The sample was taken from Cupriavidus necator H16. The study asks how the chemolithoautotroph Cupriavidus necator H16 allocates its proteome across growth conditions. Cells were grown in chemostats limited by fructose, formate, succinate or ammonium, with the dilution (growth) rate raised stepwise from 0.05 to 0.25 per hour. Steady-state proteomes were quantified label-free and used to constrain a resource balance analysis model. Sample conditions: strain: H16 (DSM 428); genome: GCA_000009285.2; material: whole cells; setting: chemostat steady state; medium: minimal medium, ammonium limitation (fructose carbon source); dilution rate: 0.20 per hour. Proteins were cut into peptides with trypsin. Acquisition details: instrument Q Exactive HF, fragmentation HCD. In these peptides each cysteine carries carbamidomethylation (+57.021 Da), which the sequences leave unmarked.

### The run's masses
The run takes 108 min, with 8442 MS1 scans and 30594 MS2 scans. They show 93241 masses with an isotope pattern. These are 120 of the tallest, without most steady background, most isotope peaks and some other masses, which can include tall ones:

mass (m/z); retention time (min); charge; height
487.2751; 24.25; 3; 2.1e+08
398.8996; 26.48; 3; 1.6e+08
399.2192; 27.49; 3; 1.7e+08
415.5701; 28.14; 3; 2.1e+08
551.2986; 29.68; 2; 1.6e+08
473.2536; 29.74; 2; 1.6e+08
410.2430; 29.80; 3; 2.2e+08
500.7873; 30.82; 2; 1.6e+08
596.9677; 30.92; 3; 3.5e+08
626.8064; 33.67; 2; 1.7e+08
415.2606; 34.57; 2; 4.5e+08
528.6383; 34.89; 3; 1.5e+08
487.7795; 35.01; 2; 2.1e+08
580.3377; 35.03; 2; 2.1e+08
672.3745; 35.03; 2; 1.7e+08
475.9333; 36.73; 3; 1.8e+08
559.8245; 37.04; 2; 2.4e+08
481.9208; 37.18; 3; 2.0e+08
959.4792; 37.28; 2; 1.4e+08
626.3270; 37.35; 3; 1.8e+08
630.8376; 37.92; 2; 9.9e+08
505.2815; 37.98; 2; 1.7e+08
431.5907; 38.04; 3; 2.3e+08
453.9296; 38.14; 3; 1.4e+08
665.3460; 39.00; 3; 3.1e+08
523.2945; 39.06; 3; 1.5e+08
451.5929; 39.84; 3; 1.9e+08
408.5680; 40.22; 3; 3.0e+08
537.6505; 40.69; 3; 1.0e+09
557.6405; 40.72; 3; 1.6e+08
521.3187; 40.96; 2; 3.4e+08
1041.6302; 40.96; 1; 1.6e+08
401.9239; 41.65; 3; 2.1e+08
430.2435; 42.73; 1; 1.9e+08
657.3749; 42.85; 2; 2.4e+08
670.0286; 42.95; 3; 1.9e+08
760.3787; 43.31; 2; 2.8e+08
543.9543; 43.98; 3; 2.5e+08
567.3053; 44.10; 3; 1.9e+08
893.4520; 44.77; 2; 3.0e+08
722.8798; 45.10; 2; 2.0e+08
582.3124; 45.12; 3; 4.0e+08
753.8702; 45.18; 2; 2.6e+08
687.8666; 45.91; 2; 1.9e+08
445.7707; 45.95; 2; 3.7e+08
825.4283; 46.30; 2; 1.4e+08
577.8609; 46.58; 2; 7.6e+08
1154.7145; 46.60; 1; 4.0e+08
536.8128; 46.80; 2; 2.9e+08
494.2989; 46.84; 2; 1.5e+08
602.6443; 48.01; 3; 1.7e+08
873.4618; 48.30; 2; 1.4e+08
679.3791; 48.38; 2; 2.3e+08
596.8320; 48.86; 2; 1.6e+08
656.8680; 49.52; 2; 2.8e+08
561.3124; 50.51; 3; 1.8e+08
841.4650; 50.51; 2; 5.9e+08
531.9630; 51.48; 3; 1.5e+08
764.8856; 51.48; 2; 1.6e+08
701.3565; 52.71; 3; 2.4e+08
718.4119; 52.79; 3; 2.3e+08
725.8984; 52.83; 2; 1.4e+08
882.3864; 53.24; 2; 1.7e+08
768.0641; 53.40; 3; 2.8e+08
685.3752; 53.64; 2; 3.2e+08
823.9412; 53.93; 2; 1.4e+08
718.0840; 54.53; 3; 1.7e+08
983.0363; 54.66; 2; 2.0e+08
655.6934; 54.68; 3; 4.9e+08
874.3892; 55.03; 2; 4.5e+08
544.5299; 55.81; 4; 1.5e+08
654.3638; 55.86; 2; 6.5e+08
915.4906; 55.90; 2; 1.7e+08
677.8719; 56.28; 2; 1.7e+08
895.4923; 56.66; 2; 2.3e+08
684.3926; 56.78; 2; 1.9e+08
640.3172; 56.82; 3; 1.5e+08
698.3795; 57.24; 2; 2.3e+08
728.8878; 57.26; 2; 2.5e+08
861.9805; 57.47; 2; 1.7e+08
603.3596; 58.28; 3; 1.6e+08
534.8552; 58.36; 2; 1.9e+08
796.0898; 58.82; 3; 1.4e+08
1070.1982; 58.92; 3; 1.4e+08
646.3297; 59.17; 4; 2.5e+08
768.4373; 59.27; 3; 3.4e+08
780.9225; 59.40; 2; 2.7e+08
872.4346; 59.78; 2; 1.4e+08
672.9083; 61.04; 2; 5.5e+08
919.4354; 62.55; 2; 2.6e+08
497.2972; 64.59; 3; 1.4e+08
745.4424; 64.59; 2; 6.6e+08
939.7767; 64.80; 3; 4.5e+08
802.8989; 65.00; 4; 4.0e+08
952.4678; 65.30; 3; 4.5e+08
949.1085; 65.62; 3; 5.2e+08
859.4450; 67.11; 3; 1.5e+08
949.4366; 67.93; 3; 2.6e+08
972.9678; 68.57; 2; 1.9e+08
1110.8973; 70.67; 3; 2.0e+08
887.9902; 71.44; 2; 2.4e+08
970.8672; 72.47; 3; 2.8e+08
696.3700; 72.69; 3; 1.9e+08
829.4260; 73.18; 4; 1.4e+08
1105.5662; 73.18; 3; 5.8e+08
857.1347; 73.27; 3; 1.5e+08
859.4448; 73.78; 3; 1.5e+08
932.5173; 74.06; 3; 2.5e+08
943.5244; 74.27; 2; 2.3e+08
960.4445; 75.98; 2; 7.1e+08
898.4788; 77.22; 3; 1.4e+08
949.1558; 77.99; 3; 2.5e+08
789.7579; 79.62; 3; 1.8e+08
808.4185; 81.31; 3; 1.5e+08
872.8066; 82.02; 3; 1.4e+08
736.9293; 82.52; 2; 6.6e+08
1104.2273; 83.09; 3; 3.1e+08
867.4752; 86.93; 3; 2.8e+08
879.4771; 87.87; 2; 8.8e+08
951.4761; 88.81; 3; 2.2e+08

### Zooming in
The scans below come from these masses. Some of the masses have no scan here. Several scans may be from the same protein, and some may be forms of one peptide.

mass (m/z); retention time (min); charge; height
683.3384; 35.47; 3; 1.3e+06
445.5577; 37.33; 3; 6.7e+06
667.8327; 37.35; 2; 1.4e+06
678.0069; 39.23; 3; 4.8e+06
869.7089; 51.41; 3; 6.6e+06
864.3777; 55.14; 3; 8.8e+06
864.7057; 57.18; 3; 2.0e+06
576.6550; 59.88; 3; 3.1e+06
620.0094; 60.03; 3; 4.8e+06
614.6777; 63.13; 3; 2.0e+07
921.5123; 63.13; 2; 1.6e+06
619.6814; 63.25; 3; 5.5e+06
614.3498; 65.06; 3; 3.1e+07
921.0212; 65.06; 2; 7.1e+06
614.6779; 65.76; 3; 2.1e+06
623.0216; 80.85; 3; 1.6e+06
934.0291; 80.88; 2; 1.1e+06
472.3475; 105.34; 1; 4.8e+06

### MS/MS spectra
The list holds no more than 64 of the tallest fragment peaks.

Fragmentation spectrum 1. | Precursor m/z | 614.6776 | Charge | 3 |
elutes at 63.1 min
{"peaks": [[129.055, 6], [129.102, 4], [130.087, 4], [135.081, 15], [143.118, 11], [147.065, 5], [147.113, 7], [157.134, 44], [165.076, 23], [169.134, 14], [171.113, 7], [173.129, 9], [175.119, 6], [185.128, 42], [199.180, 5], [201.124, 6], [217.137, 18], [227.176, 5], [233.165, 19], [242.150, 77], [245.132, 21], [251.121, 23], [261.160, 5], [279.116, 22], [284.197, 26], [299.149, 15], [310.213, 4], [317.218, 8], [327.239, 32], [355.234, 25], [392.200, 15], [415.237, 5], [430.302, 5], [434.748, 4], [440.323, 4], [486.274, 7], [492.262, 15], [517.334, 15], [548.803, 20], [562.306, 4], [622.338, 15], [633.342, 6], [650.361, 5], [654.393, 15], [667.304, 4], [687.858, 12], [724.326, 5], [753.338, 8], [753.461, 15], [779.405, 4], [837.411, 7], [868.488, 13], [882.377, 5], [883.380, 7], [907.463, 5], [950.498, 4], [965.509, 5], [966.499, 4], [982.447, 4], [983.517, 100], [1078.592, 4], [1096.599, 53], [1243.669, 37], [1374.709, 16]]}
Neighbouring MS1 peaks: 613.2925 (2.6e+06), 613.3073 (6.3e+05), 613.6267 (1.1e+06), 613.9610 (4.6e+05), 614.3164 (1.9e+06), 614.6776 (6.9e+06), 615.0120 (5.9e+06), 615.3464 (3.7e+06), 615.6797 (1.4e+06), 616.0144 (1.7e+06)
Explained peaks:
m/z 147.113: y1 +K
m/z 317.218: y3 +GL
m/z 430.302: y4 +L
m/z 517.334: y5 +S
m/z 654.393: y6 +H
m/z 753.461: y7 +V
m/z 868.488: y8 +D
m/z 434.748: y8^2
m/z 983.517: y9 +N(+0.98)
m/z 492.262: y9^2
m/z 1096.599: y10 +I
m/z 548.803: y10^2
m/z 1243.669: y11 +F
m/z 622.338: y11^2
m/z 1374.709: y12 +M
m/z 687.858: y12^2
m/z 185.128: b2 +IA
m/z 242.150: b3 +G
m/z 355.234: b4 +L
m/z 129.102: y1-H2O
m/z 130.087: y1-NH3
m/z 965.509: y9-H2O
m/z 1078.592: y10-H2O
m/z 157.134: a2
m/z 327.239: a4
m/z 143.118: int GL-CO
m/z 171.113: int GL
m/z 173.129: int SL-CO
m/z 199.180: int LL-CO
m/z 201.124: int SL
m/z 217.137: int LM-CO
m/z 227.176: int LL
m/z 233.165: int FI-CO
m/z 245.132: int LM
m/z 251.121: int MF-CO
m/z 261.160: int FI
m/z 279.116: int MF
m/z 284.197: int GLL
m/z 392.200: int LMF
m/z 415.237: int GLLM
Ranking: {"IAGLLMFIN(+0.98)DVHSLGLK": "99%"}
From: ABC transporter substrate-binding protein (H16_A3660, Q0K5K4)

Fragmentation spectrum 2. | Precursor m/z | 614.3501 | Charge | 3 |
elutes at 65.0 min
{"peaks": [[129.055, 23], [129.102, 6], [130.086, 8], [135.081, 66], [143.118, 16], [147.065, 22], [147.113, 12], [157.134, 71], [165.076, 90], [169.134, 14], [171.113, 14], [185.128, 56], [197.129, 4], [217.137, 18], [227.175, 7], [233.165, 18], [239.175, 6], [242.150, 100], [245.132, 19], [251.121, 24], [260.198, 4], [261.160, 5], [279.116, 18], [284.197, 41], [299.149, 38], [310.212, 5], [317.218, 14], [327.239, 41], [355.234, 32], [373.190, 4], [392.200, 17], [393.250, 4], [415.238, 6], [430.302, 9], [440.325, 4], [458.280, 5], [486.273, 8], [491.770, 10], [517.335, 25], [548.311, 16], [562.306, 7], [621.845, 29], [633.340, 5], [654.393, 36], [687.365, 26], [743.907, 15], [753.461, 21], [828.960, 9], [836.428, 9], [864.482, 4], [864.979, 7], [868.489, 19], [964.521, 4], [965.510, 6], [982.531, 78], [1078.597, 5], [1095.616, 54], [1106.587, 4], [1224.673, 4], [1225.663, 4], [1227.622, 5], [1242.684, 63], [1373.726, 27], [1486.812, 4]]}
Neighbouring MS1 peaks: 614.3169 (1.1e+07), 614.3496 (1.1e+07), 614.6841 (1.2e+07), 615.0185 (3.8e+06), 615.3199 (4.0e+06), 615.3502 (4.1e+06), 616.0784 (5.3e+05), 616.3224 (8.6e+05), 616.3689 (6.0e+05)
Compared with scan 1, this peptide measures about 0.98 Da lighter. Shared peaks include scan 1's b4, y1, y3, y4, y5, y6, y7 and y8. Moved by the same mass, divided by the ion's charge: scan 1's y9 to 982.531, y9^2 to 491.770, y10 to 1095.616, y10^2 to 548.311, y11 to 1242.684.
Explained peaks:
m/z 147.113: y1 +K
m/z 260.198: y2 +L
m/z 317.218: y3 +G
m/z 430.302: y4 +L
m/z 517.335: y5 +S
m/z 654.393: y6 +H
m/z 753.461: y7 +V
m/z 868.489: y8 +D
m/z 982.531: y9 +N
m/z 491.770: y9^2
m/z 1095.616: y10 +I
m/z 548.311: y10^2
m/z 1242.684: y11 +F
m/z 621.845: y11^2
m/z 1373.726: y12 +M
m/z 687.365: y12^2
m/z 1486.812: y13 +L
m/z 743.907: y13^2
m/z 828.960: y15^2 +GL
m/z 864.482: y16^2 +A
m/z 185.128: b2 +IA
m/z 242.150: b3 +G
m/z 355.234: b4 +L
m/z 129.102: y1-H2O
m/z 130.086: y1-NH3
m/z 964.521: y9-H2O
m/z 965.510: y9-NH3
m/z 1078.597: y10-NH3
m/z 1224.673: y11-H2O
m/z 1225.663: y11-NH3
m/z 157.134: a2
m/z 327.239: a4
m/z 143.118: int GL-CO
m/z 171.113: int GL
m/z 217.137: int LM-CO
m/z 227.175: int LL
m/z 233.165: int FI-CO
m/z 245.132: int LM
m/z 251.121: int MF-CO
m/z 261.160: int FI
m/z 279.116: int MF
m/z 284.197: int GLL
m/z 392.200: int LMF
m/z 415.238: int GLLM
m/z 864.979: y16^2 iso1
Ranking: {"IAGLLMFINDVHSLGLK": "99%"}
From: ABC transporter substrate-binding protein (H16_A3660, Q0K5K4)

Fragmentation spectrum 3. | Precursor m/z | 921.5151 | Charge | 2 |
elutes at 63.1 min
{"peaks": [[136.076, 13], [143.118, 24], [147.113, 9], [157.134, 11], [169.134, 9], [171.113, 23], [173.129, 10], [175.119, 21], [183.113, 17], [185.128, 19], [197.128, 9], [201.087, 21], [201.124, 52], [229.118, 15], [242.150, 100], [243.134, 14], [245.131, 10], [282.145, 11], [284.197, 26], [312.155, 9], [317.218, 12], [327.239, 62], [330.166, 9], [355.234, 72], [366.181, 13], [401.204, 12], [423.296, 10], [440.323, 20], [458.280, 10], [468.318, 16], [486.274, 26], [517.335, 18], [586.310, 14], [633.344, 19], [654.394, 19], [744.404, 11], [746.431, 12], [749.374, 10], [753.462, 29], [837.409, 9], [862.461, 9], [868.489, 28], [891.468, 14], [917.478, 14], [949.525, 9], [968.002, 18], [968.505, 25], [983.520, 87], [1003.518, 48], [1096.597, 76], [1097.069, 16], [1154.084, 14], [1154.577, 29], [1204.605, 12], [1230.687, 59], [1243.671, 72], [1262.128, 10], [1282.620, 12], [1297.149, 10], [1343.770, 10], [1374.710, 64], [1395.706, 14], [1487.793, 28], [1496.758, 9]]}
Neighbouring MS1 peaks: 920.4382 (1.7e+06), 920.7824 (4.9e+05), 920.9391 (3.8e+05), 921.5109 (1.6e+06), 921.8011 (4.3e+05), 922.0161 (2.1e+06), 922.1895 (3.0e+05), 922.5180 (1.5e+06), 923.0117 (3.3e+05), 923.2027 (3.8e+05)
Same neutral mass as scan 1, at another charge and at about the same time. Shared peaks include scan 1's y5, y6, y7, y8, y9, y10, y11 and y12.
Explained peaks:
m/z 147.113: y1 +K
m/z 317.218: y3 +GL
m/z 517.335: y5 +SL
m/z 654.394: y6 +H
m/z 753.462: y7 +V
m/z 868.489: y8 +D
m/z 983.520: y9 +N(+0.98)
m/z 1096.597: y10 +I
m/z 1243.671: y11 +F
m/z 1374.710: y12 +M
m/z 1487.793: y13 +L
m/z 744.404: y13^2
m/z 185.128: b2 +IA
m/z 242.150: b3 +G
m/z 355.234: b4 +L
m/z 468.318: b5 +L
m/z 746.431: b7 +MF
m/z 1395.706: b13-NH3
m/z 157.134: a2
m/z 327.239: a4
m/z 440.323: a5
m/z 143.118: int GL-CO
m/z 171.113: int GL
m/z 173.129: int SL-CO
m/z 183.113: int SL-H2O
m/z 201.124: int SL
m/z 229.118: int IN(+0.98)
m/z 245.131: int LM
m/z 284.197: int GLL
Ranking: {"IAGLLMFIN(+0.98)DVHSLGLK": "99%"}
From: ABC transporter substrate-binding protein (H16_A3660, Q0K5K4)

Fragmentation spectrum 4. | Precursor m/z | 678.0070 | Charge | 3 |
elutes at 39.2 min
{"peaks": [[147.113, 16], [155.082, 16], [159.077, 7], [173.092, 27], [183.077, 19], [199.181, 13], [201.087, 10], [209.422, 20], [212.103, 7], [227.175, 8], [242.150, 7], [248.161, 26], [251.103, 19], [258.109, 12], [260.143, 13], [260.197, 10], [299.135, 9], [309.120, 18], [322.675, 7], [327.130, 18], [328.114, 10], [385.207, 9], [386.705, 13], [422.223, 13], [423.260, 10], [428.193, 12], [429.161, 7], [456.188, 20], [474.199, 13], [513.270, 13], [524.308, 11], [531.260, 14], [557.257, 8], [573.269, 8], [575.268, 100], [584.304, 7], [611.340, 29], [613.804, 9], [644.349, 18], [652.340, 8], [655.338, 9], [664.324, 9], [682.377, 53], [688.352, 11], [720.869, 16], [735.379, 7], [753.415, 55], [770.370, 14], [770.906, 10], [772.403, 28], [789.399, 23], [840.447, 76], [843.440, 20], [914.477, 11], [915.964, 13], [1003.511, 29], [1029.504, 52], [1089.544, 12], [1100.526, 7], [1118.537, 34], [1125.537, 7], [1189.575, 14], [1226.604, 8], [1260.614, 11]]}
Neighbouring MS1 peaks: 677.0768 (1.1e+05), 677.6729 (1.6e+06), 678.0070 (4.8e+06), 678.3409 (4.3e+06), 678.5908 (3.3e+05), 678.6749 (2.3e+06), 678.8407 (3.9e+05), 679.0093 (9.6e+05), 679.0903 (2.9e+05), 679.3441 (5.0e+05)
Explained peaks:
m/z 147.113: y1 +K
m/z 260.197: y2 +L
m/z 423.260: y3 +Y
m/z 524.308: y4 +T
m/z 611.340: y5 +S
m/z 682.377: y6 +A
m/z 753.415: y7 +A
m/z 840.447: y8 +S
m/z 1003.511: y9 +Y
m/z 1118.537: y10 +D
m/z 1189.575: y11 +A
m/z 1260.614: y12 +A
m/z 260.143: b2 +KM
m/z 531.260: b5 +PSS
m/z 644.349: b6 +L
m/z 322.675: b6^2
m/z 772.403: b7 +Q
m/z 386.705: b7^2
m/z 843.440: b8 +A
m/z 422.223: b8^2
m/z 914.477: b9 +A
m/z 1029.504: b10 +D
m/z 1100.526: y10-H2O
m/z 159.077: int SA
m/z 242.150: int LQ
m/z 251.103: int YS
m/z 258.109: int AAD
m/z 385.207: int PSSL
m/z 513.270: int PSSLQ
m/z 584.304: int PSSLQA
Ranking: {"KMPSSLQAADYSAASTYLK": "99%"}
From: ABC transporter substrate-binding protein (H16_A3660, Q0K5K4)

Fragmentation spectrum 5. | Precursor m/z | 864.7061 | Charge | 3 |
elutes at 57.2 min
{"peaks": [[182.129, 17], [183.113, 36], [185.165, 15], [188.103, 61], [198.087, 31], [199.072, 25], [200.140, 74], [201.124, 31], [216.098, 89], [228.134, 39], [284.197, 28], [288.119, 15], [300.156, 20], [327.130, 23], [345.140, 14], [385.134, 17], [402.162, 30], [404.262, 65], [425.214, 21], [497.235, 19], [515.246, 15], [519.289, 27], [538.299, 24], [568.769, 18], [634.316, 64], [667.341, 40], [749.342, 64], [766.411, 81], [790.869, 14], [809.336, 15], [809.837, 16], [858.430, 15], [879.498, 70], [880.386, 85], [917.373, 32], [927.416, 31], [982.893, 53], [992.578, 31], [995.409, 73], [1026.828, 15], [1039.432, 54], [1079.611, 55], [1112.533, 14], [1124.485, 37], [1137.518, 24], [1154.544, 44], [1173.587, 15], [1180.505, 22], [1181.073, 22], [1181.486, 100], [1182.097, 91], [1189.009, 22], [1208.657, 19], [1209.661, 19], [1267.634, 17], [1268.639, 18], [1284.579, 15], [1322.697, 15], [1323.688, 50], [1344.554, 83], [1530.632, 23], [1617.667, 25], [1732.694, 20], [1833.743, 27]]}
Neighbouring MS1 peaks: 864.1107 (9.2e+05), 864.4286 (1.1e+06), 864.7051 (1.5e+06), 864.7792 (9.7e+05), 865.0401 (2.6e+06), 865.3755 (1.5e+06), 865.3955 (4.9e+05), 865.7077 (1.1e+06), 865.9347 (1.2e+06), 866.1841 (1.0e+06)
Explained peaks:
m/z 404.262: y3 +TRK
m/z 519.289: y4 +D
m/z 634.316: y5 +D
m/z 749.342: y6 +N(+0.98)
m/z 880.386: y7 +M
m/z 995.409: y8 +D
m/z 1181.486: y9 +W
m/z 1344.554: y10 +Y
m/z 1530.632: y11 +W
m/z 1617.667: y12 +S
m/z 809.336: y12^2
m/z 1732.694: y13 +D
m/z 1833.743: y14 +T
m/z 917.373: y14^2
m/z 982.893: y15^2 +M
m/z 1039.432: y16^2 +L
m/z 1124.485: y18^2 +GL
m/z 1189.009: y19^2 +E
m/z 216.098: b2 +NT
m/z 345.140: b3 +E
m/z 402.162: b4 +G
m/z 515.246: b5 +L
m/z 1180.505: y19-NH3^2
m/z 198.087: b2-H2O
m/z 199.072: b2-NH3
m/z 327.130: b3-H2O
m/z 385.134: b4-NH3
m/z 497.235: b5-H2O
m/z 188.103: a2
m/z 284.197: int GLL
m/z 288.119: int TEG
m/z 300.156: int EGL
m/z 809.837: y12^2 iso1
Ranking: {"NTEGLLMTDSWYWDMN(+0.98)DDTRK": "99%"}
From: ABC transporter substrate-binding protein (H16_A3660, Q0K5K4)

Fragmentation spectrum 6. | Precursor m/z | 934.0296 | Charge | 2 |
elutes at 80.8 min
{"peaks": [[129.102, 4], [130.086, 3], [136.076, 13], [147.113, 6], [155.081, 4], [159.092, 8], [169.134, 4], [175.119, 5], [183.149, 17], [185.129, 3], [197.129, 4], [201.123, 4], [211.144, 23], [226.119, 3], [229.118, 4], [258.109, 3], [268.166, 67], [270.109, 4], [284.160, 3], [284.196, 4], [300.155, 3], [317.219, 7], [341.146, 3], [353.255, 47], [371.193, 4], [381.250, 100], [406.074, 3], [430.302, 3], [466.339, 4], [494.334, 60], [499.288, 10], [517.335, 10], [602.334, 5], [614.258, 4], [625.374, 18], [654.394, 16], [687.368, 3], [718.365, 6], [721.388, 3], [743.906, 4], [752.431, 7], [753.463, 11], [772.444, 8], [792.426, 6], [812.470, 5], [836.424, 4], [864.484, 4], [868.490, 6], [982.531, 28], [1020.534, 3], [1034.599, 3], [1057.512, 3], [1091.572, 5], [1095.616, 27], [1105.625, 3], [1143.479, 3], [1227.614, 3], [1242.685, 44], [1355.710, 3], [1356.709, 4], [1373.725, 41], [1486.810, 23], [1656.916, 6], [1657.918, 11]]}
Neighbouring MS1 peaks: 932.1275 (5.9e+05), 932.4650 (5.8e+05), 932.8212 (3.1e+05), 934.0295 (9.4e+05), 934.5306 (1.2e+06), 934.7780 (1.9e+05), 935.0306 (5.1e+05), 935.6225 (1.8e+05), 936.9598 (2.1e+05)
Against scan 2, the neutral mass is about 26.02 Da heavier. The peaks in common include that scan's y9, y10, y11, y12, y12^2, y13, y13^2 and y16^2. Moved by the same mass: scan 2's b2 to 211.144, b3 to 268.166, b4 to 381.250.
Explained peaks:
m/z 147.113: y1 +K
m/z 317.219: y3 +GL
m/z 430.302: y4 +L
m/z 517.335: y5 +S
m/z 654.394: y6 +H
m/z 753.463: y7 +V
m/z 868.490: y8 +D
m/z 982.531: y9 +N
m/z 1095.616: y10 +I
m/z 1242.685: y11 +F
m/z 1373.725: y12 +M
m/z 687.368: y12^2
m/z 1486.810: y13 +L
m/z 743.906: y13^2
m/z 1656.916: y15 +GL
m/z 864.484: y16^2 +A
m/z 211.144: b2 +(+26.02)-IA
m/z 268.166: b3 +G
m/z 381.250: b4 +L
m/z 494.334: b5 +L
m/z 625.374: b6 +M
m/z 772.444: b7 +F
m/z 129.102: y1-H2O
m/z 130.086: y1-NH3
m/z 1355.710: y12-H2O
m/z 1356.709: y12-NH3
m/z 183.149: a2
m/z 353.255: a4
m/z 466.339: a5
m/z 201.123: int SL
m/z 284.196: int GLL
m/z 1657.918: y15 iso1
Ranking: {"(+26.02)-IAGLLMFINDVHSLGLK": "90%"}
From: ABC transporter substrate-binding protein (H16_A3660, Q0K5K4)

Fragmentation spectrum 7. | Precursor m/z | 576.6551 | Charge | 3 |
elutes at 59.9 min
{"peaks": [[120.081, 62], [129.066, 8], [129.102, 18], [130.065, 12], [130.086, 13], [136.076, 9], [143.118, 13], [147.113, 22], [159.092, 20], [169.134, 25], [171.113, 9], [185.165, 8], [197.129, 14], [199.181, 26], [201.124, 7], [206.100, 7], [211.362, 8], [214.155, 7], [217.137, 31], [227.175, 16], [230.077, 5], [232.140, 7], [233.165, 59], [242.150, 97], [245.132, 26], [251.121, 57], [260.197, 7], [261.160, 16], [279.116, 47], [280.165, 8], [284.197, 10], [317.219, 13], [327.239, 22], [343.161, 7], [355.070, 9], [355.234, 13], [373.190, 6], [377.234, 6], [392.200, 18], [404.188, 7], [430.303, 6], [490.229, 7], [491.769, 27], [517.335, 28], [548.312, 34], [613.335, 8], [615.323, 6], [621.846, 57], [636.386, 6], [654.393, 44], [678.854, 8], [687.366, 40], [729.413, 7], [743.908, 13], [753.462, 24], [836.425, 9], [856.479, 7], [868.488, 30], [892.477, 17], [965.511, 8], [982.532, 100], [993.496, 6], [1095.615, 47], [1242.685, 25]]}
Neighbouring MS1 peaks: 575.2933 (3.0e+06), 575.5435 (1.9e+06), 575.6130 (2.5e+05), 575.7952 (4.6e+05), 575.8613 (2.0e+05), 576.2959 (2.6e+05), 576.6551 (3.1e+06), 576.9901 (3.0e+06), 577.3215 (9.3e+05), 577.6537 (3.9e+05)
Against scan 2, the neutral mass is about 113.09 Da lighter. The peaks in common include that scan's y9, y9^2, y10, y10^2, y11, y11^2, y12^2 and y13^2. Shifted by that mass: scan 2's b3 to 129.066 (b2 here), b4 to 242.150 (b3 here).
Explained peaks:
m/z 147.113: y1 +K
m/z 260.197: y2 +L
m/z 317.219: y3 +G
m/z 430.303: y4 +L
m/z 517.335: y5 +S
m/z 654.393: y6 +H
m/z 753.462: y7 +V
m/z 377.234: y7^2
m/z 868.488: y8 +D
m/z 982.532: y9 +N
m/z 491.769: y9^2
m/z 1095.615: y10 +I
m/z 548.312: y10^2
m/z 1242.685: y11 +F
m/z 621.846: y11^2
m/z 687.366: y12^2 +M
m/z 743.908: y13^2 +L
m/z 129.066: b2 +AG
m/z 242.150: b3 +L
m/z 355.234: b4 +L
m/z 129.102: y1-H2O
m/z 130.086: y1-NH3
m/z 636.386: y6-H2O
m/z 965.511: y9-NH3
m/z 613.335: y11-NH3^2
m/z 678.854: y12-NH3^2
m/z 214.155: a3
m/z 327.239: a4
m/z 143.118: int GL-CO
m/z 171.113: int GL
m/z 199.181: int LL-CO
m/z 201.124: int SL
m/z 217.137: int LM-CO
m/z 227.175: int LL
m/z 230.077: int ND
m/z 233.165: int FI-CO
m/z 245.132: int LM
m/z 251.121: int MF-CO
m/z 261.160: int FI
m/z 279.116: int MF
m/z 284.197: int GLL
m/z 343.161: int IND
m/z 392.200: int LMF
m/z 490.229: int FIND
m/z 120.081: Imm-F
Ranking: {"AGLLMFINDVHSLGLK": "99%"}
From: ABC transporter substrate-binding protein (H16_A3660, Q0K5K4)

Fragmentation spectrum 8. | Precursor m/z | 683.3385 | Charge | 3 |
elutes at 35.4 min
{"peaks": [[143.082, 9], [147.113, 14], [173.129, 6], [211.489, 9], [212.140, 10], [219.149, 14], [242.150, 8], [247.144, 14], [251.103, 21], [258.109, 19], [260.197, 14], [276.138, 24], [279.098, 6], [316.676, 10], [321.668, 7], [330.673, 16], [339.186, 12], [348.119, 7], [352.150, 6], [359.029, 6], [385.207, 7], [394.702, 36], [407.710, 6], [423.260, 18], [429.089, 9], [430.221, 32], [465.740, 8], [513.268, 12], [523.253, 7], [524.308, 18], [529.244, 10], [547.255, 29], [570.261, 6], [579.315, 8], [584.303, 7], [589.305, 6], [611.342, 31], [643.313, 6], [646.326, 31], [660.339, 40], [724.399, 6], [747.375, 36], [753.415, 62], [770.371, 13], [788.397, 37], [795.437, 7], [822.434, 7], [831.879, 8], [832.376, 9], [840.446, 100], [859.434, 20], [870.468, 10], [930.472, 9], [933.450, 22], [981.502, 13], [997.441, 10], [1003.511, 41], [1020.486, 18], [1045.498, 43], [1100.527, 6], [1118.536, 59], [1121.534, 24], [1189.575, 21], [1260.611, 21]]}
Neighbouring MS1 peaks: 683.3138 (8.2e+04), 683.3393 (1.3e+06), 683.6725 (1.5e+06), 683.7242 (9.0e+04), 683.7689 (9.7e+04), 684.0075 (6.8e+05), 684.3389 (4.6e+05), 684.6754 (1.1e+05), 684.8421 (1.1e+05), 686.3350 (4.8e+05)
Relative to scan 4, this peptide measures about 15.99 Da heavier. The peaks in common include that scan's y4, y5, y7, y8, y9, y10, y11 and y12. Moved by the same mass, divided by the ion's charge: that scan's b2 to 276.138, b5 to 547.255, b6 to 660.339, b6^2 to 330.673, b7 to 788.397.
Explained peaks:
m/z 147.113: y1 +K
m/z 260.197: y2 +L
m/z 423.260: y3 +Y
m/z 524.308: y4 +T
m/z 611.342: y5 +S
m/z 753.415: y7 +AA
m/z 840.446: y8 +S
m/z 1003.511: y9 +Y
m/z 1118.536: y10 +D
m/z 1189.575: y11 +A
m/z 1260.611: y12 +A
m/z 276.138: b2 +KM(+15.99)
m/z 547.255: b5 +PSS
m/z 660.339: b6 +L
m/z 330.673: b6^2
m/z 788.397: b7 +Q
m/z 394.702: b7^2
m/z 859.434: b8 +A
m/z 430.221: b8^2
m/z 930.472: b9 +A
m/z 465.740: b9^2
m/z 1045.498: b10 +D
m/z 523.253: b10^2
m/z 822.434: y8-H2O
m/z 1100.527: y10-H2O
m/z 212.140: b2-CH4SO
m/z 529.244: b5-H2O
m/z 643.313: b6-NH3
m/z 321.668: b6-H2O^2
m/z 724.399: b7-CH4SO
m/z 795.437: b8-CH4SO
m/z 981.502: b10-CH4SO
m/z 143.082: int AA
m/z 242.150: int LQ
m/z 251.103: int YS
m/z 258.109: int AAD
m/z 279.098: int DY
m/z 352.150: int STY
m/z 385.207: int PSSL
m/z 513.268: int PSSLQ
m/z 584.303: int PSSLQA
Ranking: {"KM(+15.99)PSSLQAADYSAASTYLK": "99%"}
From: ABC transporter substrate-binding protein (H16_A3660, Q0K5K4)

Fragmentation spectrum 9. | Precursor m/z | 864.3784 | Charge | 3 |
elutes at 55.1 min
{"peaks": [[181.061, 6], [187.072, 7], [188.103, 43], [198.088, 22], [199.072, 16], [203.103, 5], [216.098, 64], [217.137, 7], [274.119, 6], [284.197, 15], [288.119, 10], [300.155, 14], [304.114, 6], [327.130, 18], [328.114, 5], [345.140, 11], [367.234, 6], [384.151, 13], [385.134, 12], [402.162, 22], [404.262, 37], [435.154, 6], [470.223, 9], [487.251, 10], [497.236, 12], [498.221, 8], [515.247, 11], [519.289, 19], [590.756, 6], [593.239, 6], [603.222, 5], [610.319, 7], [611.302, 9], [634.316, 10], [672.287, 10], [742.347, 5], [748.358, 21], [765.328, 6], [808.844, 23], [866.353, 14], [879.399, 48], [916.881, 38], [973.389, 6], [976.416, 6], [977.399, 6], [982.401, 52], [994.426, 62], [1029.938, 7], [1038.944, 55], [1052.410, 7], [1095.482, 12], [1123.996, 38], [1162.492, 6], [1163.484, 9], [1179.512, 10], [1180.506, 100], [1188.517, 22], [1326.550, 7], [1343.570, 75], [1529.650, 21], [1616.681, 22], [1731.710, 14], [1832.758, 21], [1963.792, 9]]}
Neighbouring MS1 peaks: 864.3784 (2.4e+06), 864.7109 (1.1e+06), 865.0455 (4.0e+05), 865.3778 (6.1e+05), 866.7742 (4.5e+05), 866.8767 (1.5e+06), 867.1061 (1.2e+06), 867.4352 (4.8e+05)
Relative to scan 5, the neutral mass is about 0.98 Da lighter. The peaks in common include scan 5's b2, b3, b4, b5, y3, y4 and y5. Moved by the same mass: scan 5's y6 to 748.358, y7 to 879.399, y8 to 994.426, y9 to 1180.506, y10 to 1343.570.
Explained peaks:
m/z 404.262: y3 +TRK
m/z 519.289: y4 +D
m/z 634.316: y5 +D
m/z 748.358: y6 +N
m/z 879.399: y7 +M
m/z 994.426: y8 +D
m/z 1180.506: y9 +W
m/z 590.756: y9^2
m/z 1343.570: y10 +Y
m/z 672.287: y10^2
m/z 1529.650: y11 +W
m/z 765.328: y11^2
m/z 1616.681: y12 +S
m/z 808.844: y12^2
m/z 1731.710: y13 +D
m/z 866.353: y13^2
m/z 1832.758: y14 +T
m/z 916.881: y14^2
m/z 1963.792: y15 +M
m/z 982.401: y15^2
m/z 1038.944: y16^2 +L
m/z 1095.482: y17^2 +L
m/z 1123.996: y18^2 +G
m/z 1188.517: y19^2 +E
m/z 216.098: b2 +NT
m/z 345.140: b3 +E
m/z 402.162: b4 +G
m/z 515.247: b5 +L
m/z 976.416: y8-H2O
m/z 977.399: y8-NH3
m/z 1162.492: y9-H2O
m/z 1163.484: y9-NH3
m/z 1326.550: y10-NH3
m/z 973.389: y15-H2O^2
m/z 1029.938: y16-H2O^2
m/z 1179.512: y19-H2O^2
m/z 198.088: b2-H2O
m/z 199.072: b2-NH3
m/z 327.130: b3-H2O
m/z 328.114: b3-NH3
m/z 384.151: b4-H2O
m/z 385.134: b4-NH3
m/z 497.236: b5-H2O
m/z 498.221: b5-NH3
m/z 610.319: b6-H2O
m/z 611.302: b6-NH3
m/z 742.347: b7-NH3
m/z 188.103: a2
m/z 487.251: a5
m/z 187.072: int EG
m/z 274.119: int SW
m/z 284.197: int GLL
m/z 288.119: int TEG
m/z 300.155: int EGL
m/z 304.114: int TDS
m/z 435.154: int MTDS
Ranking: {"NTEGLLMTDSWYWDMNDDTRK": "99%"}
From: ABC transporter substrate-binding protein (H16_A3660, Q0K5K4)

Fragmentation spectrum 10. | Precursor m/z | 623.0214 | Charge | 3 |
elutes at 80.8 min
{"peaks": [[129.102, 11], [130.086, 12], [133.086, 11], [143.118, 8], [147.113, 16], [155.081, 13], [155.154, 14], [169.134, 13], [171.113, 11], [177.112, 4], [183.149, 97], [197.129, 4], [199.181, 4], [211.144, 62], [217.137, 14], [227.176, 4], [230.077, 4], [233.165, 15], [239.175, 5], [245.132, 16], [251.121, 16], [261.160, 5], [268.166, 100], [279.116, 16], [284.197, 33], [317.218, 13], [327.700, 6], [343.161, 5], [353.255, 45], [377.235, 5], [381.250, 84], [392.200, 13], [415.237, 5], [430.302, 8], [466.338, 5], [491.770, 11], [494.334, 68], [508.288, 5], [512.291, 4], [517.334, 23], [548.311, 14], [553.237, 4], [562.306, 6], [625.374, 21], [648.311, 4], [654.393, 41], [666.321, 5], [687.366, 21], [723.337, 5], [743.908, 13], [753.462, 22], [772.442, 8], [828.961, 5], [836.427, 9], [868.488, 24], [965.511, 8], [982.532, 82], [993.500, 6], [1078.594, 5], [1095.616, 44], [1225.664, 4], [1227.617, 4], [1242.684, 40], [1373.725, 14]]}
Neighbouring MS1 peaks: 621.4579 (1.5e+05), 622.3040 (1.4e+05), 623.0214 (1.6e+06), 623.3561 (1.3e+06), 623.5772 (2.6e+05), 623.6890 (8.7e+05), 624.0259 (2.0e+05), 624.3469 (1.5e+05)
The same neutral mass as scan 6, at another charge and at about the same time. Recurring here: that scan's y7, y8, y9, y10, y11, y12, y12^2 and y13^2.
Explained peaks:
m/z 147.113: y1 +K
m/z 317.218: y3 +GL
m/z 430.302: y4 +L
m/z 517.334: y5 +S
m/z 654.393: y6 +H
m/z 327.700: y6^2
m/z 753.462: y7 +V
m/z 377.235: y7^2
m/z 868.488: y8 +D
m/z 982.532: y9 +N
m/z 491.770: y9^2
m/z 1095.616: y10 +I
m/z 548.311: y10^2
m/z 1242.684: y11 +F
m/z 1373.725: y12 +M
m/z 687.366: y12^2
m/z 743.908: y13^2 +L
m/z 828.961: y15^2 +GL
m/z 211.144: b2 +(+26.02)-IA
m/z 268.166: b3 +G
m/z 381.250: b4 +L
m/z 494.334: b5 +L
m/z 625.374: b6 +M
m/z 772.442: b7 +F
m/z 129.102: y1-H2O
m/z 130.086: y1-NH3
m/z 965.511: y9-NH3
m/z 1078.594: y10-NH3
m/z 1225.664: y11-NH3
m/z 183.149: a2
m/z 353.255: a4
m/z 466.338: a5
m/z 143.118: int GL-CO
m/z 171.113: int GL
m/z 199.181: int LL-CO
m/z 217.137: int LM-CO
m/z 227.176: int LL
m/z 230.077: int ND
m/z 233.165: int FI-CO
m/z 245.132: int LM
m/z 251.121: int MF-CO
m/z 261.160: int FI
m/z 279.116: int MF
m/z 284.197: int GLL
m/z 343.161: int IND
m/z 392.200: int LMF
m/z 415.237: int GLLM
Ranking: {"(+26.02)-IAGLLMFINDVHSLGLK": "85%", "other": "15%"}
From: ABC transporter substrate-binding protein (H16_A3660, Q0K5K4)

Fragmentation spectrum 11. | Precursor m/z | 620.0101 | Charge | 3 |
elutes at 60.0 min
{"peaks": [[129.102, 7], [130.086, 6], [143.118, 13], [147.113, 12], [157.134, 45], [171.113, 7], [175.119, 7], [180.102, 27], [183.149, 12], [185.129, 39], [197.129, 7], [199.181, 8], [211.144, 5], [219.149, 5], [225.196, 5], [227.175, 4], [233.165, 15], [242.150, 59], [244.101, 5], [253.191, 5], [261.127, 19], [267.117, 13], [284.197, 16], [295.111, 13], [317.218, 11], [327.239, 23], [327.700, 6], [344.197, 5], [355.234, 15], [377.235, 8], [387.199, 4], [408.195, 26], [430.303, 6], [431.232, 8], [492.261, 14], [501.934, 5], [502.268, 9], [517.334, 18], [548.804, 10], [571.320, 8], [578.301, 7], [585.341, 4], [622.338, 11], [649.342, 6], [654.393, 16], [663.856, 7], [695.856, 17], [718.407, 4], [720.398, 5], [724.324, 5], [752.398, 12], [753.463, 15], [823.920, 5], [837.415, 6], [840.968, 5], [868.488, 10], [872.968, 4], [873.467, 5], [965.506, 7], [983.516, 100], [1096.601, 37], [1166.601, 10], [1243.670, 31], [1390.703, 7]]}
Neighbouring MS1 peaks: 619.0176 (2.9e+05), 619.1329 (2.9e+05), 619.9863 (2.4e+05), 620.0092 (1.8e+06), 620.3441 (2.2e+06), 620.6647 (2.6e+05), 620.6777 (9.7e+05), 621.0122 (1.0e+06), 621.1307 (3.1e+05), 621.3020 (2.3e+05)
Compared with scan 3, the neutral mass is about 15.99 Da heavier. Shared peaks include scan 3's y3, y5, y6, y7, y8, y9, y10 and y11. Shifted by that mass, divided by the ion's charge: that scan's y12 to 1390.703, y13^2 to 752.398.
Explained peaks:
m/z 147.113: y1 +K
m/z 317.218: y3 +GL
m/z 430.303: y4 +L
m/z 517.334: y5 +S
m/z 654.393: y6 +H
m/z 327.700: y6^2
m/z 753.463: y7 +V
m/z 377.235: y7^2
m/z 868.488: y8 +D
m/z 983.516: y9 +N(+0.98)
m/z 492.261: y9^2
m/z 1096.601: y10 +I
m/z 548.804: y10^2
m/z 1243.670: y11 +F
m/z 622.338: y11^2
m/z 1390.703: y12 +M(+15.99)
m/z 695.856: y12^2
m/z 752.398: y13^2 +L
m/z 872.968: y16^2 +AGL
m/z 185.129: b2 +IA
m/z 242.150: b3 +G
m/z 355.234: b4 +L
m/z 129.102: y1-H2O
m/z 130.086: y1-NH3
m/z 965.506: y9-H2O
m/z 663.856: y12-CH4SO^2
m/z 720.398: y13-CH4SO^2
m/z 840.968: y16-CH4SO^2
m/z 157.134: a2
m/z 327.239: a4
m/z 143.118: int GL-CO
m/z 171.113: int GL
m/z 199.181: int LL-CO
m/z 227.175: int LL
m/z 261.127: int LM(+15.99)
m/z 267.117: int M(+15.99)F-CO
m/z 284.197: int GLL
m/z 295.111: int M(+15.99)F
m/z 408.195: int LM(+15.99)F
m/z 431.232: int GLLM(+15.99)
m/z 873.467: y16^2 iso1
Ranking: {"IAGLLM(+15.99)FIN(+0.98)DVHSLGLK": "99%"}
From: ABC transporter substrate-binding protein (H16_A3660, Q0K5K4)

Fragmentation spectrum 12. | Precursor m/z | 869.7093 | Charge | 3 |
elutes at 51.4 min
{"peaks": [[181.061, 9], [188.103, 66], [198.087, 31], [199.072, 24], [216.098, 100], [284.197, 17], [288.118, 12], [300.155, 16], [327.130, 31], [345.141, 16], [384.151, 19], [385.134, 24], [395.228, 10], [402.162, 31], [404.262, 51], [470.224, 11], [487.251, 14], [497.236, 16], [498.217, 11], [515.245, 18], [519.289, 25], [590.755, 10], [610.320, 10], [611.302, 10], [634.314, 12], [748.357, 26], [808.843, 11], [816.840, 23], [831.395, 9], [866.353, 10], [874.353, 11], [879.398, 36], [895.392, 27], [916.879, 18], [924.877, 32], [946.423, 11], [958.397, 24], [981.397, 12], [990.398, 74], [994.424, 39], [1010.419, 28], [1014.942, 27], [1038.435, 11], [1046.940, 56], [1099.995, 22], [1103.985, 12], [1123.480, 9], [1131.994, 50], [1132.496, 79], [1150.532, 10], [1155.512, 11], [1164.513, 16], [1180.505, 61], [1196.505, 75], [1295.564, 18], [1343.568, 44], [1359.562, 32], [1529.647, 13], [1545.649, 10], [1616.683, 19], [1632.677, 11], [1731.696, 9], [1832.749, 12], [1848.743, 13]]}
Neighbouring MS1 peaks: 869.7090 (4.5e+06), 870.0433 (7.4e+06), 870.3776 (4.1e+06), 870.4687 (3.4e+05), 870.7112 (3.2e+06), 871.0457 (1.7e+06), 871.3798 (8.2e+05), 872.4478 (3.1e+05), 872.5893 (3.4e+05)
Relative to scan 9, this peptide measures about 15.99 Da heavier. Recurring here: that scan's y10, y11, y12, y12^2, y13, y13^2, y14 and y14^2. Shifted by that mass, divided by the ion's charge: scan 9's y15^2 to 990.398, y16^2 to 1046.940, y18^2 to 1131.994, y19^2 to 1196.505.
Explained peaks:
m/z 404.262: y3 +TRK
m/z 519.289: y4 +D
m/z 634.314: y5 +D
m/z 748.357: y6 +N
m/z 879.398: y7 +M
m/z 994.424: y8 +D
m/z 1180.505: y9 +W
m/z 590.755: y9^2
m/z 1343.568: y10 +Y
m/z 1529.647: y11 +W
m/z 1616.683: y12 +S
m/z 808.843: y12^2
m/z 1731.696: y13 +D
m/z 866.353: y13^2
m/z 1832.749: y14 +T
m/z 916.879: y14^2
m/z 990.398: y15^2 +M(+15.99)
m/z 1046.940: y16^2 +L
m/z 1131.994: y18^2 +GL
m/z 1196.505: y19^2 +E
m/z 216.098: b2 +NT
m/z 345.141: b3 +E
m/z 402.162: b4 +G
m/z 515.245: b5 +L
m/z 958.397: y15-CH4SO^2
m/z 981.397: y15-H2O^2
m/z 1014.942: y16-CH4SO^2
m/z 1038.435: y16-NH3^2
m/z 1099.995: y18-CH4SO^2
m/z 1123.480: y18-NH3^2
m/z 1164.513: y19-CH4SO^2
m/z 198.087: b2-H2O
m/z 199.072: b2-NH3
m/z 327.130: b3-H2O
m/z 384.151: b4-H2O
m/z 385.134: b4-NH3
m/z 497.236: b5-H2O
m/z 498.217: b5-NH3
m/z 610.320: b6-H2O
m/z 611.302: b6-NH3
m/z 188.103: a2
m/z 487.251: a5
m/z 284.197: int GLL
m/z 288.118: int TEG
m/z 300.155: int EGL
m/z 1132.496: y18^2 iso1
Ranking: {"NTEGLLM(+15.99)TDSWYWDMNDDTRK": "99%"}
From: ABC transporter substrate-binding protein (H16_A3660, Q0K5K4)

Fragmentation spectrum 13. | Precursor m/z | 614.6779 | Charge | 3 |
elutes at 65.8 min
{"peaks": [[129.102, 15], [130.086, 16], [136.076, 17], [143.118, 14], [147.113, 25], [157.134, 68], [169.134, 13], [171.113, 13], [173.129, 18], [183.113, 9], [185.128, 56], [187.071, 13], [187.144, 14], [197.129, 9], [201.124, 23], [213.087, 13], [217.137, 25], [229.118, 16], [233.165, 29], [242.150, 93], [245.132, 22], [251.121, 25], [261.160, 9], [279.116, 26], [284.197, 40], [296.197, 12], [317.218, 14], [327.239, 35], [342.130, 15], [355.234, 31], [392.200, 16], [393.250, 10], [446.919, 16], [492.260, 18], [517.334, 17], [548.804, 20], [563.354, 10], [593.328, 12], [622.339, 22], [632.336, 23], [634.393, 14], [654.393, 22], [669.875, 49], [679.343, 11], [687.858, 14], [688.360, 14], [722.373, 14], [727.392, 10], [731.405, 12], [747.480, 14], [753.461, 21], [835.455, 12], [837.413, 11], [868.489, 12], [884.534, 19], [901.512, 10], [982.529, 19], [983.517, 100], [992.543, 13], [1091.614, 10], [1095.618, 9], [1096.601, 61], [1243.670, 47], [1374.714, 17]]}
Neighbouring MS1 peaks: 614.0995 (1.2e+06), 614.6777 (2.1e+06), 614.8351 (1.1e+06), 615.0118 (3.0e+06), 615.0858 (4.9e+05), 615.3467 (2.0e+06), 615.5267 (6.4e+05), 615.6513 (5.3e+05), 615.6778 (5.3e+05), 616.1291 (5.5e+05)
Same precursor as scan 1, but 3 min later. Recurring here: that scan's y9, y9^2, y10, y10^2, y11, y11^2, y12 and y12^2.
Explained peaks:
m/z 147.113: y1 +K
m/z 317.218: y3 +GL
m/z 517.334: y5 +SL
m/z 654.393: y6 +H
m/z 753.461: y7 +V
m/z 868.489: y8 +D
m/z 983.517: y9 +N(+0.98)
m/z 492.260: y9^2
m/z 1096.601: y10 +I
m/z 548.804: y10^2
m/z 1243.670: y11 +F
m/z 622.339: y11^2
m/z 1374.714: y12 +M
m/z 687.858: y12^2
m/z 185.128: b2 +IA
m/z 242.150: b3 +G
m/z 355.234: b4 +L
m/z 129.102: y1-H2O
m/z 130.086: y1-NH3
m/z 679.343: y12-NH3^2
m/z 157.134: a2
m/z 327.239: a4
m/z 143.118: int GL-CO
m/z 171.113: int GL
m/z 173.129: int SL-CO
m/z 183.113: int SL-H2O
m/z 201.124: int SL
m/z 217.137: int LM-CO
m/z 229.118: int IN(+0.98)
m/z 233.165: int FI-CO
m/z 245.132: int LM
m/z 251.121: int MF-CO
m/z 261.160: int FI
m/z 279.116: int MF
m/z 284.197: int GLL
m/z 392.200: int LMF
m/z 688.360: y12^2 iso1
Ranking: {"IAGLLMFIN(+0.98)DVHSLGLK": "99%"}
From: ABC transporter substrate-binding protein (H16_A3660, Q0K5K4)

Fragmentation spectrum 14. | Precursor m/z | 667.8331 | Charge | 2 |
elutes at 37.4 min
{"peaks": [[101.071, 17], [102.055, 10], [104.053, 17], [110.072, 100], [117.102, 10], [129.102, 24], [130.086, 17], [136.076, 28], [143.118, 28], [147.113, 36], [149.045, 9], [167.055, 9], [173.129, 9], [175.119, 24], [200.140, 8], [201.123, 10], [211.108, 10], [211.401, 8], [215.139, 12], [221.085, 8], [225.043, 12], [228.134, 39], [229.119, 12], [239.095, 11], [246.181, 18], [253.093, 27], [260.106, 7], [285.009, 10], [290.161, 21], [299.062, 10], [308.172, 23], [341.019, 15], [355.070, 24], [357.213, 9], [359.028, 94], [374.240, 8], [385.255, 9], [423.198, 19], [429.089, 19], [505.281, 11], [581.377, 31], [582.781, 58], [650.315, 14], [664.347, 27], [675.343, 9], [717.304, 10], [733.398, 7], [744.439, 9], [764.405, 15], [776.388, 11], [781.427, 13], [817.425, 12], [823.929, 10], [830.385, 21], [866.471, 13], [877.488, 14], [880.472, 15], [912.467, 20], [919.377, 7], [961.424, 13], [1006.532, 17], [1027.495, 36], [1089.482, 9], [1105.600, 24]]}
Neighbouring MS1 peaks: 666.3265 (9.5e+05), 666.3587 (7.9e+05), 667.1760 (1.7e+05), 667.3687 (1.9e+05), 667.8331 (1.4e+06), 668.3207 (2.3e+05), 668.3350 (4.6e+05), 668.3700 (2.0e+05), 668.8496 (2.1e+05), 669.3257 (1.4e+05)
Explained peaks:
m/z 147.113: y1 +K
m/z 246.181: y2 +V
m/z 374.240: y3 +Q
m/z 505.281: y4 +M
m/z 781.427: y6 +YL
m/z 912.467: y7 +M
m/z 1027.495: y8 +D
m/z 582.781: y9^2 +H
m/z 308.172: b3 +GIH
m/z 423.198: b4 +D
m/z 717.304: b6 +MY
m/z 830.385: b7 +L
m/z 961.424: b8 +M
m/z 1089.482: b9 +Q
m/z 129.102: y1-H2O
m/z 130.086: y1-NH3
m/z 357.213: y3-NH3
m/z 764.405: y6-NH3
m/z 290.161: b3-H2O
m/z 143.118: a2
m/z 200.140: int QV-CO
m/z 228.134: int QV
m/z 253.093: int HD
m/z 260.106: int MQ
m/z 101.071: Imm-Q
m/z 104.053: Imm-M
m/z 110.072: Imm-H
m/z 136.076: Imm-Y
Ranking: {"GIHDMYLMQVK": "99%"}
From: ABC transporter substrate-binding protein (H16_A3660, Q0K5K4)

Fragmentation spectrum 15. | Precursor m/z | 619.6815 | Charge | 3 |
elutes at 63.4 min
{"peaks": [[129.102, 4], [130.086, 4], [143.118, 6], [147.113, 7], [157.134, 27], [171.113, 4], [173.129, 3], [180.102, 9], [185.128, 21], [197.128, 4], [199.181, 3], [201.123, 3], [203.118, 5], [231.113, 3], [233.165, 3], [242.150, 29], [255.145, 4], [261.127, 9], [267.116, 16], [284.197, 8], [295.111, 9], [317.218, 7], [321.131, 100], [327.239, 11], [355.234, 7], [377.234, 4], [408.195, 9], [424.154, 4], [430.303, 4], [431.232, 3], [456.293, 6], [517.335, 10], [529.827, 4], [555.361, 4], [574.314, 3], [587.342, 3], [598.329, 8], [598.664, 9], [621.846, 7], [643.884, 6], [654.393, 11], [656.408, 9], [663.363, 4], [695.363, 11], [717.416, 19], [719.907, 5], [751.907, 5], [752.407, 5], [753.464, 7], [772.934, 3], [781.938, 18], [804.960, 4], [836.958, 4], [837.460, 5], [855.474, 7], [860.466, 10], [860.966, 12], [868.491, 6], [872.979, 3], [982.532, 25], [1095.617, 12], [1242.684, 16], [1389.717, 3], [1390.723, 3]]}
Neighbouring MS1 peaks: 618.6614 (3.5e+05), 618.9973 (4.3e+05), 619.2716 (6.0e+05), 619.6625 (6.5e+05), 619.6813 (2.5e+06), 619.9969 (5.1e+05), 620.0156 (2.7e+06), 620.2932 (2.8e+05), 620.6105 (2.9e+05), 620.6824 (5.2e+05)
Compared with scan 11, this peptide measures about 0.99 Da lighter. The peaks in common include that scan's y1, y3, y4, y5, y6, y7, y7^2 and y8. Shifted by that mass, divided by the ion's charge: that scan's y9 to 982.532, y10 to 1095.617, y11 to 1242.684, y11^2 to 621.846, y12 to 1389.717.
Explained peaks:
m/z 147.113: y1 +K
m/z 317.218: y3 +GL
m/z 430.303: y4 +L
m/z 517.335: y5 +S
m/z 654.393: y6 +H
m/z 753.464: y7 +V
m/z 377.234: y7^2
m/z 868.491: y8 +D
m/z 982.532: y9 +N
m/z 1095.617: y10 +I
m/z 1242.684: y11 +F
m/z 621.846: y11^2
m/z 1389.717: y12 +M(+15.99)
m/z 695.363: y12^2
m/z 751.907: y13^2 +L
m/z 836.958: y15^2 +GL
m/z 185.128: b2 +IA
m/z 242.150: b3 +G
m/z 355.234: b4 +L
m/z 129.102: y1-H2O
m/z 130.086: y1-NH3
m/z 663.363: y12-CH4SO^2
m/z 719.907: y13-CH4SO^2
m/z 804.960: y15-CH4SO^2
m/z 157.134: a2
m/z 327.239: a4
m/z 284.197: int GLL
m/z 408.195: int LM(+15.99)F
m/z 431.232: int GLLM(+15.99)
m/z 752.407: y13^2 iso1
m/z 837.460: y15^2 iso1
m/z 1390.723: y12 iso1
Ranking: {"IAGLLM(+15.99)FINDVHSLGLK": "99%"}
From: ABC transporter substrate-binding protein (H16_A3660, Q0K5K4)

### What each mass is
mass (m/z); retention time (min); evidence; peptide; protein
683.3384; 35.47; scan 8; KM(+15.99)PSSLQAADYSAASTYLK; ABC transporter substrate-binding protein (Q0K5K4)
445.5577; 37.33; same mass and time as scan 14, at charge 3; GIHDMYLMQVK; ABC transporter substrate-binding protein (Q0K5K4)
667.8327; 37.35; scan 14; GIHDMYLMQVK; ABC transporter substrate-binding protein (Q0K5K4)
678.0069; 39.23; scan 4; KMPSSLQAADYSAASTYLK; ABC transporter substrate-binding protein (Q0K5K4)
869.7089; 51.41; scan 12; NTEGLLM(+15.99)TDSWYWDMNDDTRK; ABC transporter substrate-binding protein (Q0K5K4)
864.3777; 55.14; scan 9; NTEGLLMTDSWYWDMNDDTRK; ABC transporter substrate-binding protein (Q0K5K4)
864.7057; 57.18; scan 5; NTEGLLMTDSWYWDMN(+0.98)DDTRK; ABC transporter substrate-binding protein (Q0K5K4)
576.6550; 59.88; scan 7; AGLLMFINDVHSLGLK; ABC transporter substrate-binding protein (Q0K5K4)
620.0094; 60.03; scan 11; IAGLLM(+15.99)FIN(+0.98)DVHSLGLK; ABC transporter substrate-binding protein (Q0K5K4)
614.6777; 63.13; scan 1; IAGLLMFIN(+0.98)DVHSLGLK; ABC transporter substrate-binding protein (Q0K5K4)
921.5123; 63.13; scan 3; IAGLLMFIN(+0.98)DVHSLGLK; ABC transporter substrate-binding protein (Q0K5K4)
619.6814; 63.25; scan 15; IAGLLM(+15.99)FINDVHSLGLK; ABC transporter substrate-binding protein (Q0K5K4)
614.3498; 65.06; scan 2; IAGLLMFINDVHSLGLK; ABC transporter substrate-binding protein (Q0K5K4)
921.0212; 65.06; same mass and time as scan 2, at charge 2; IAGLLMFINDVHSLGLK; ABC transporter substrate-binding protein (Q0K5K4)
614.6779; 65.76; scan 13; IAGLLMFIN(+0.98)DVHSLGLK; ABC transporter substrate-binding protein (Q0K5K4)
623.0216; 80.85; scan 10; (+26.02)-IAGLLMFINDVHSLGLK; ABC transporter substrate-binding protein (Q0K5K4)
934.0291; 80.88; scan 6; (+26.02)-IAGLLMFINDVHSLGLK; ABC transporter substrate-binding protein (Q0K5K4)
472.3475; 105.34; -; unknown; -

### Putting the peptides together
- Scans 1, 2, 3, 4, 5, 6, 7, 8, 9, 10, 11, 12, 13, 14 and 15: 5 peptides of ABC transporter substrate-binding protein (H16_A3660, Q0K5K4). These scans cover residues 252-289, 300-318 and 355-365 of its 402 residues.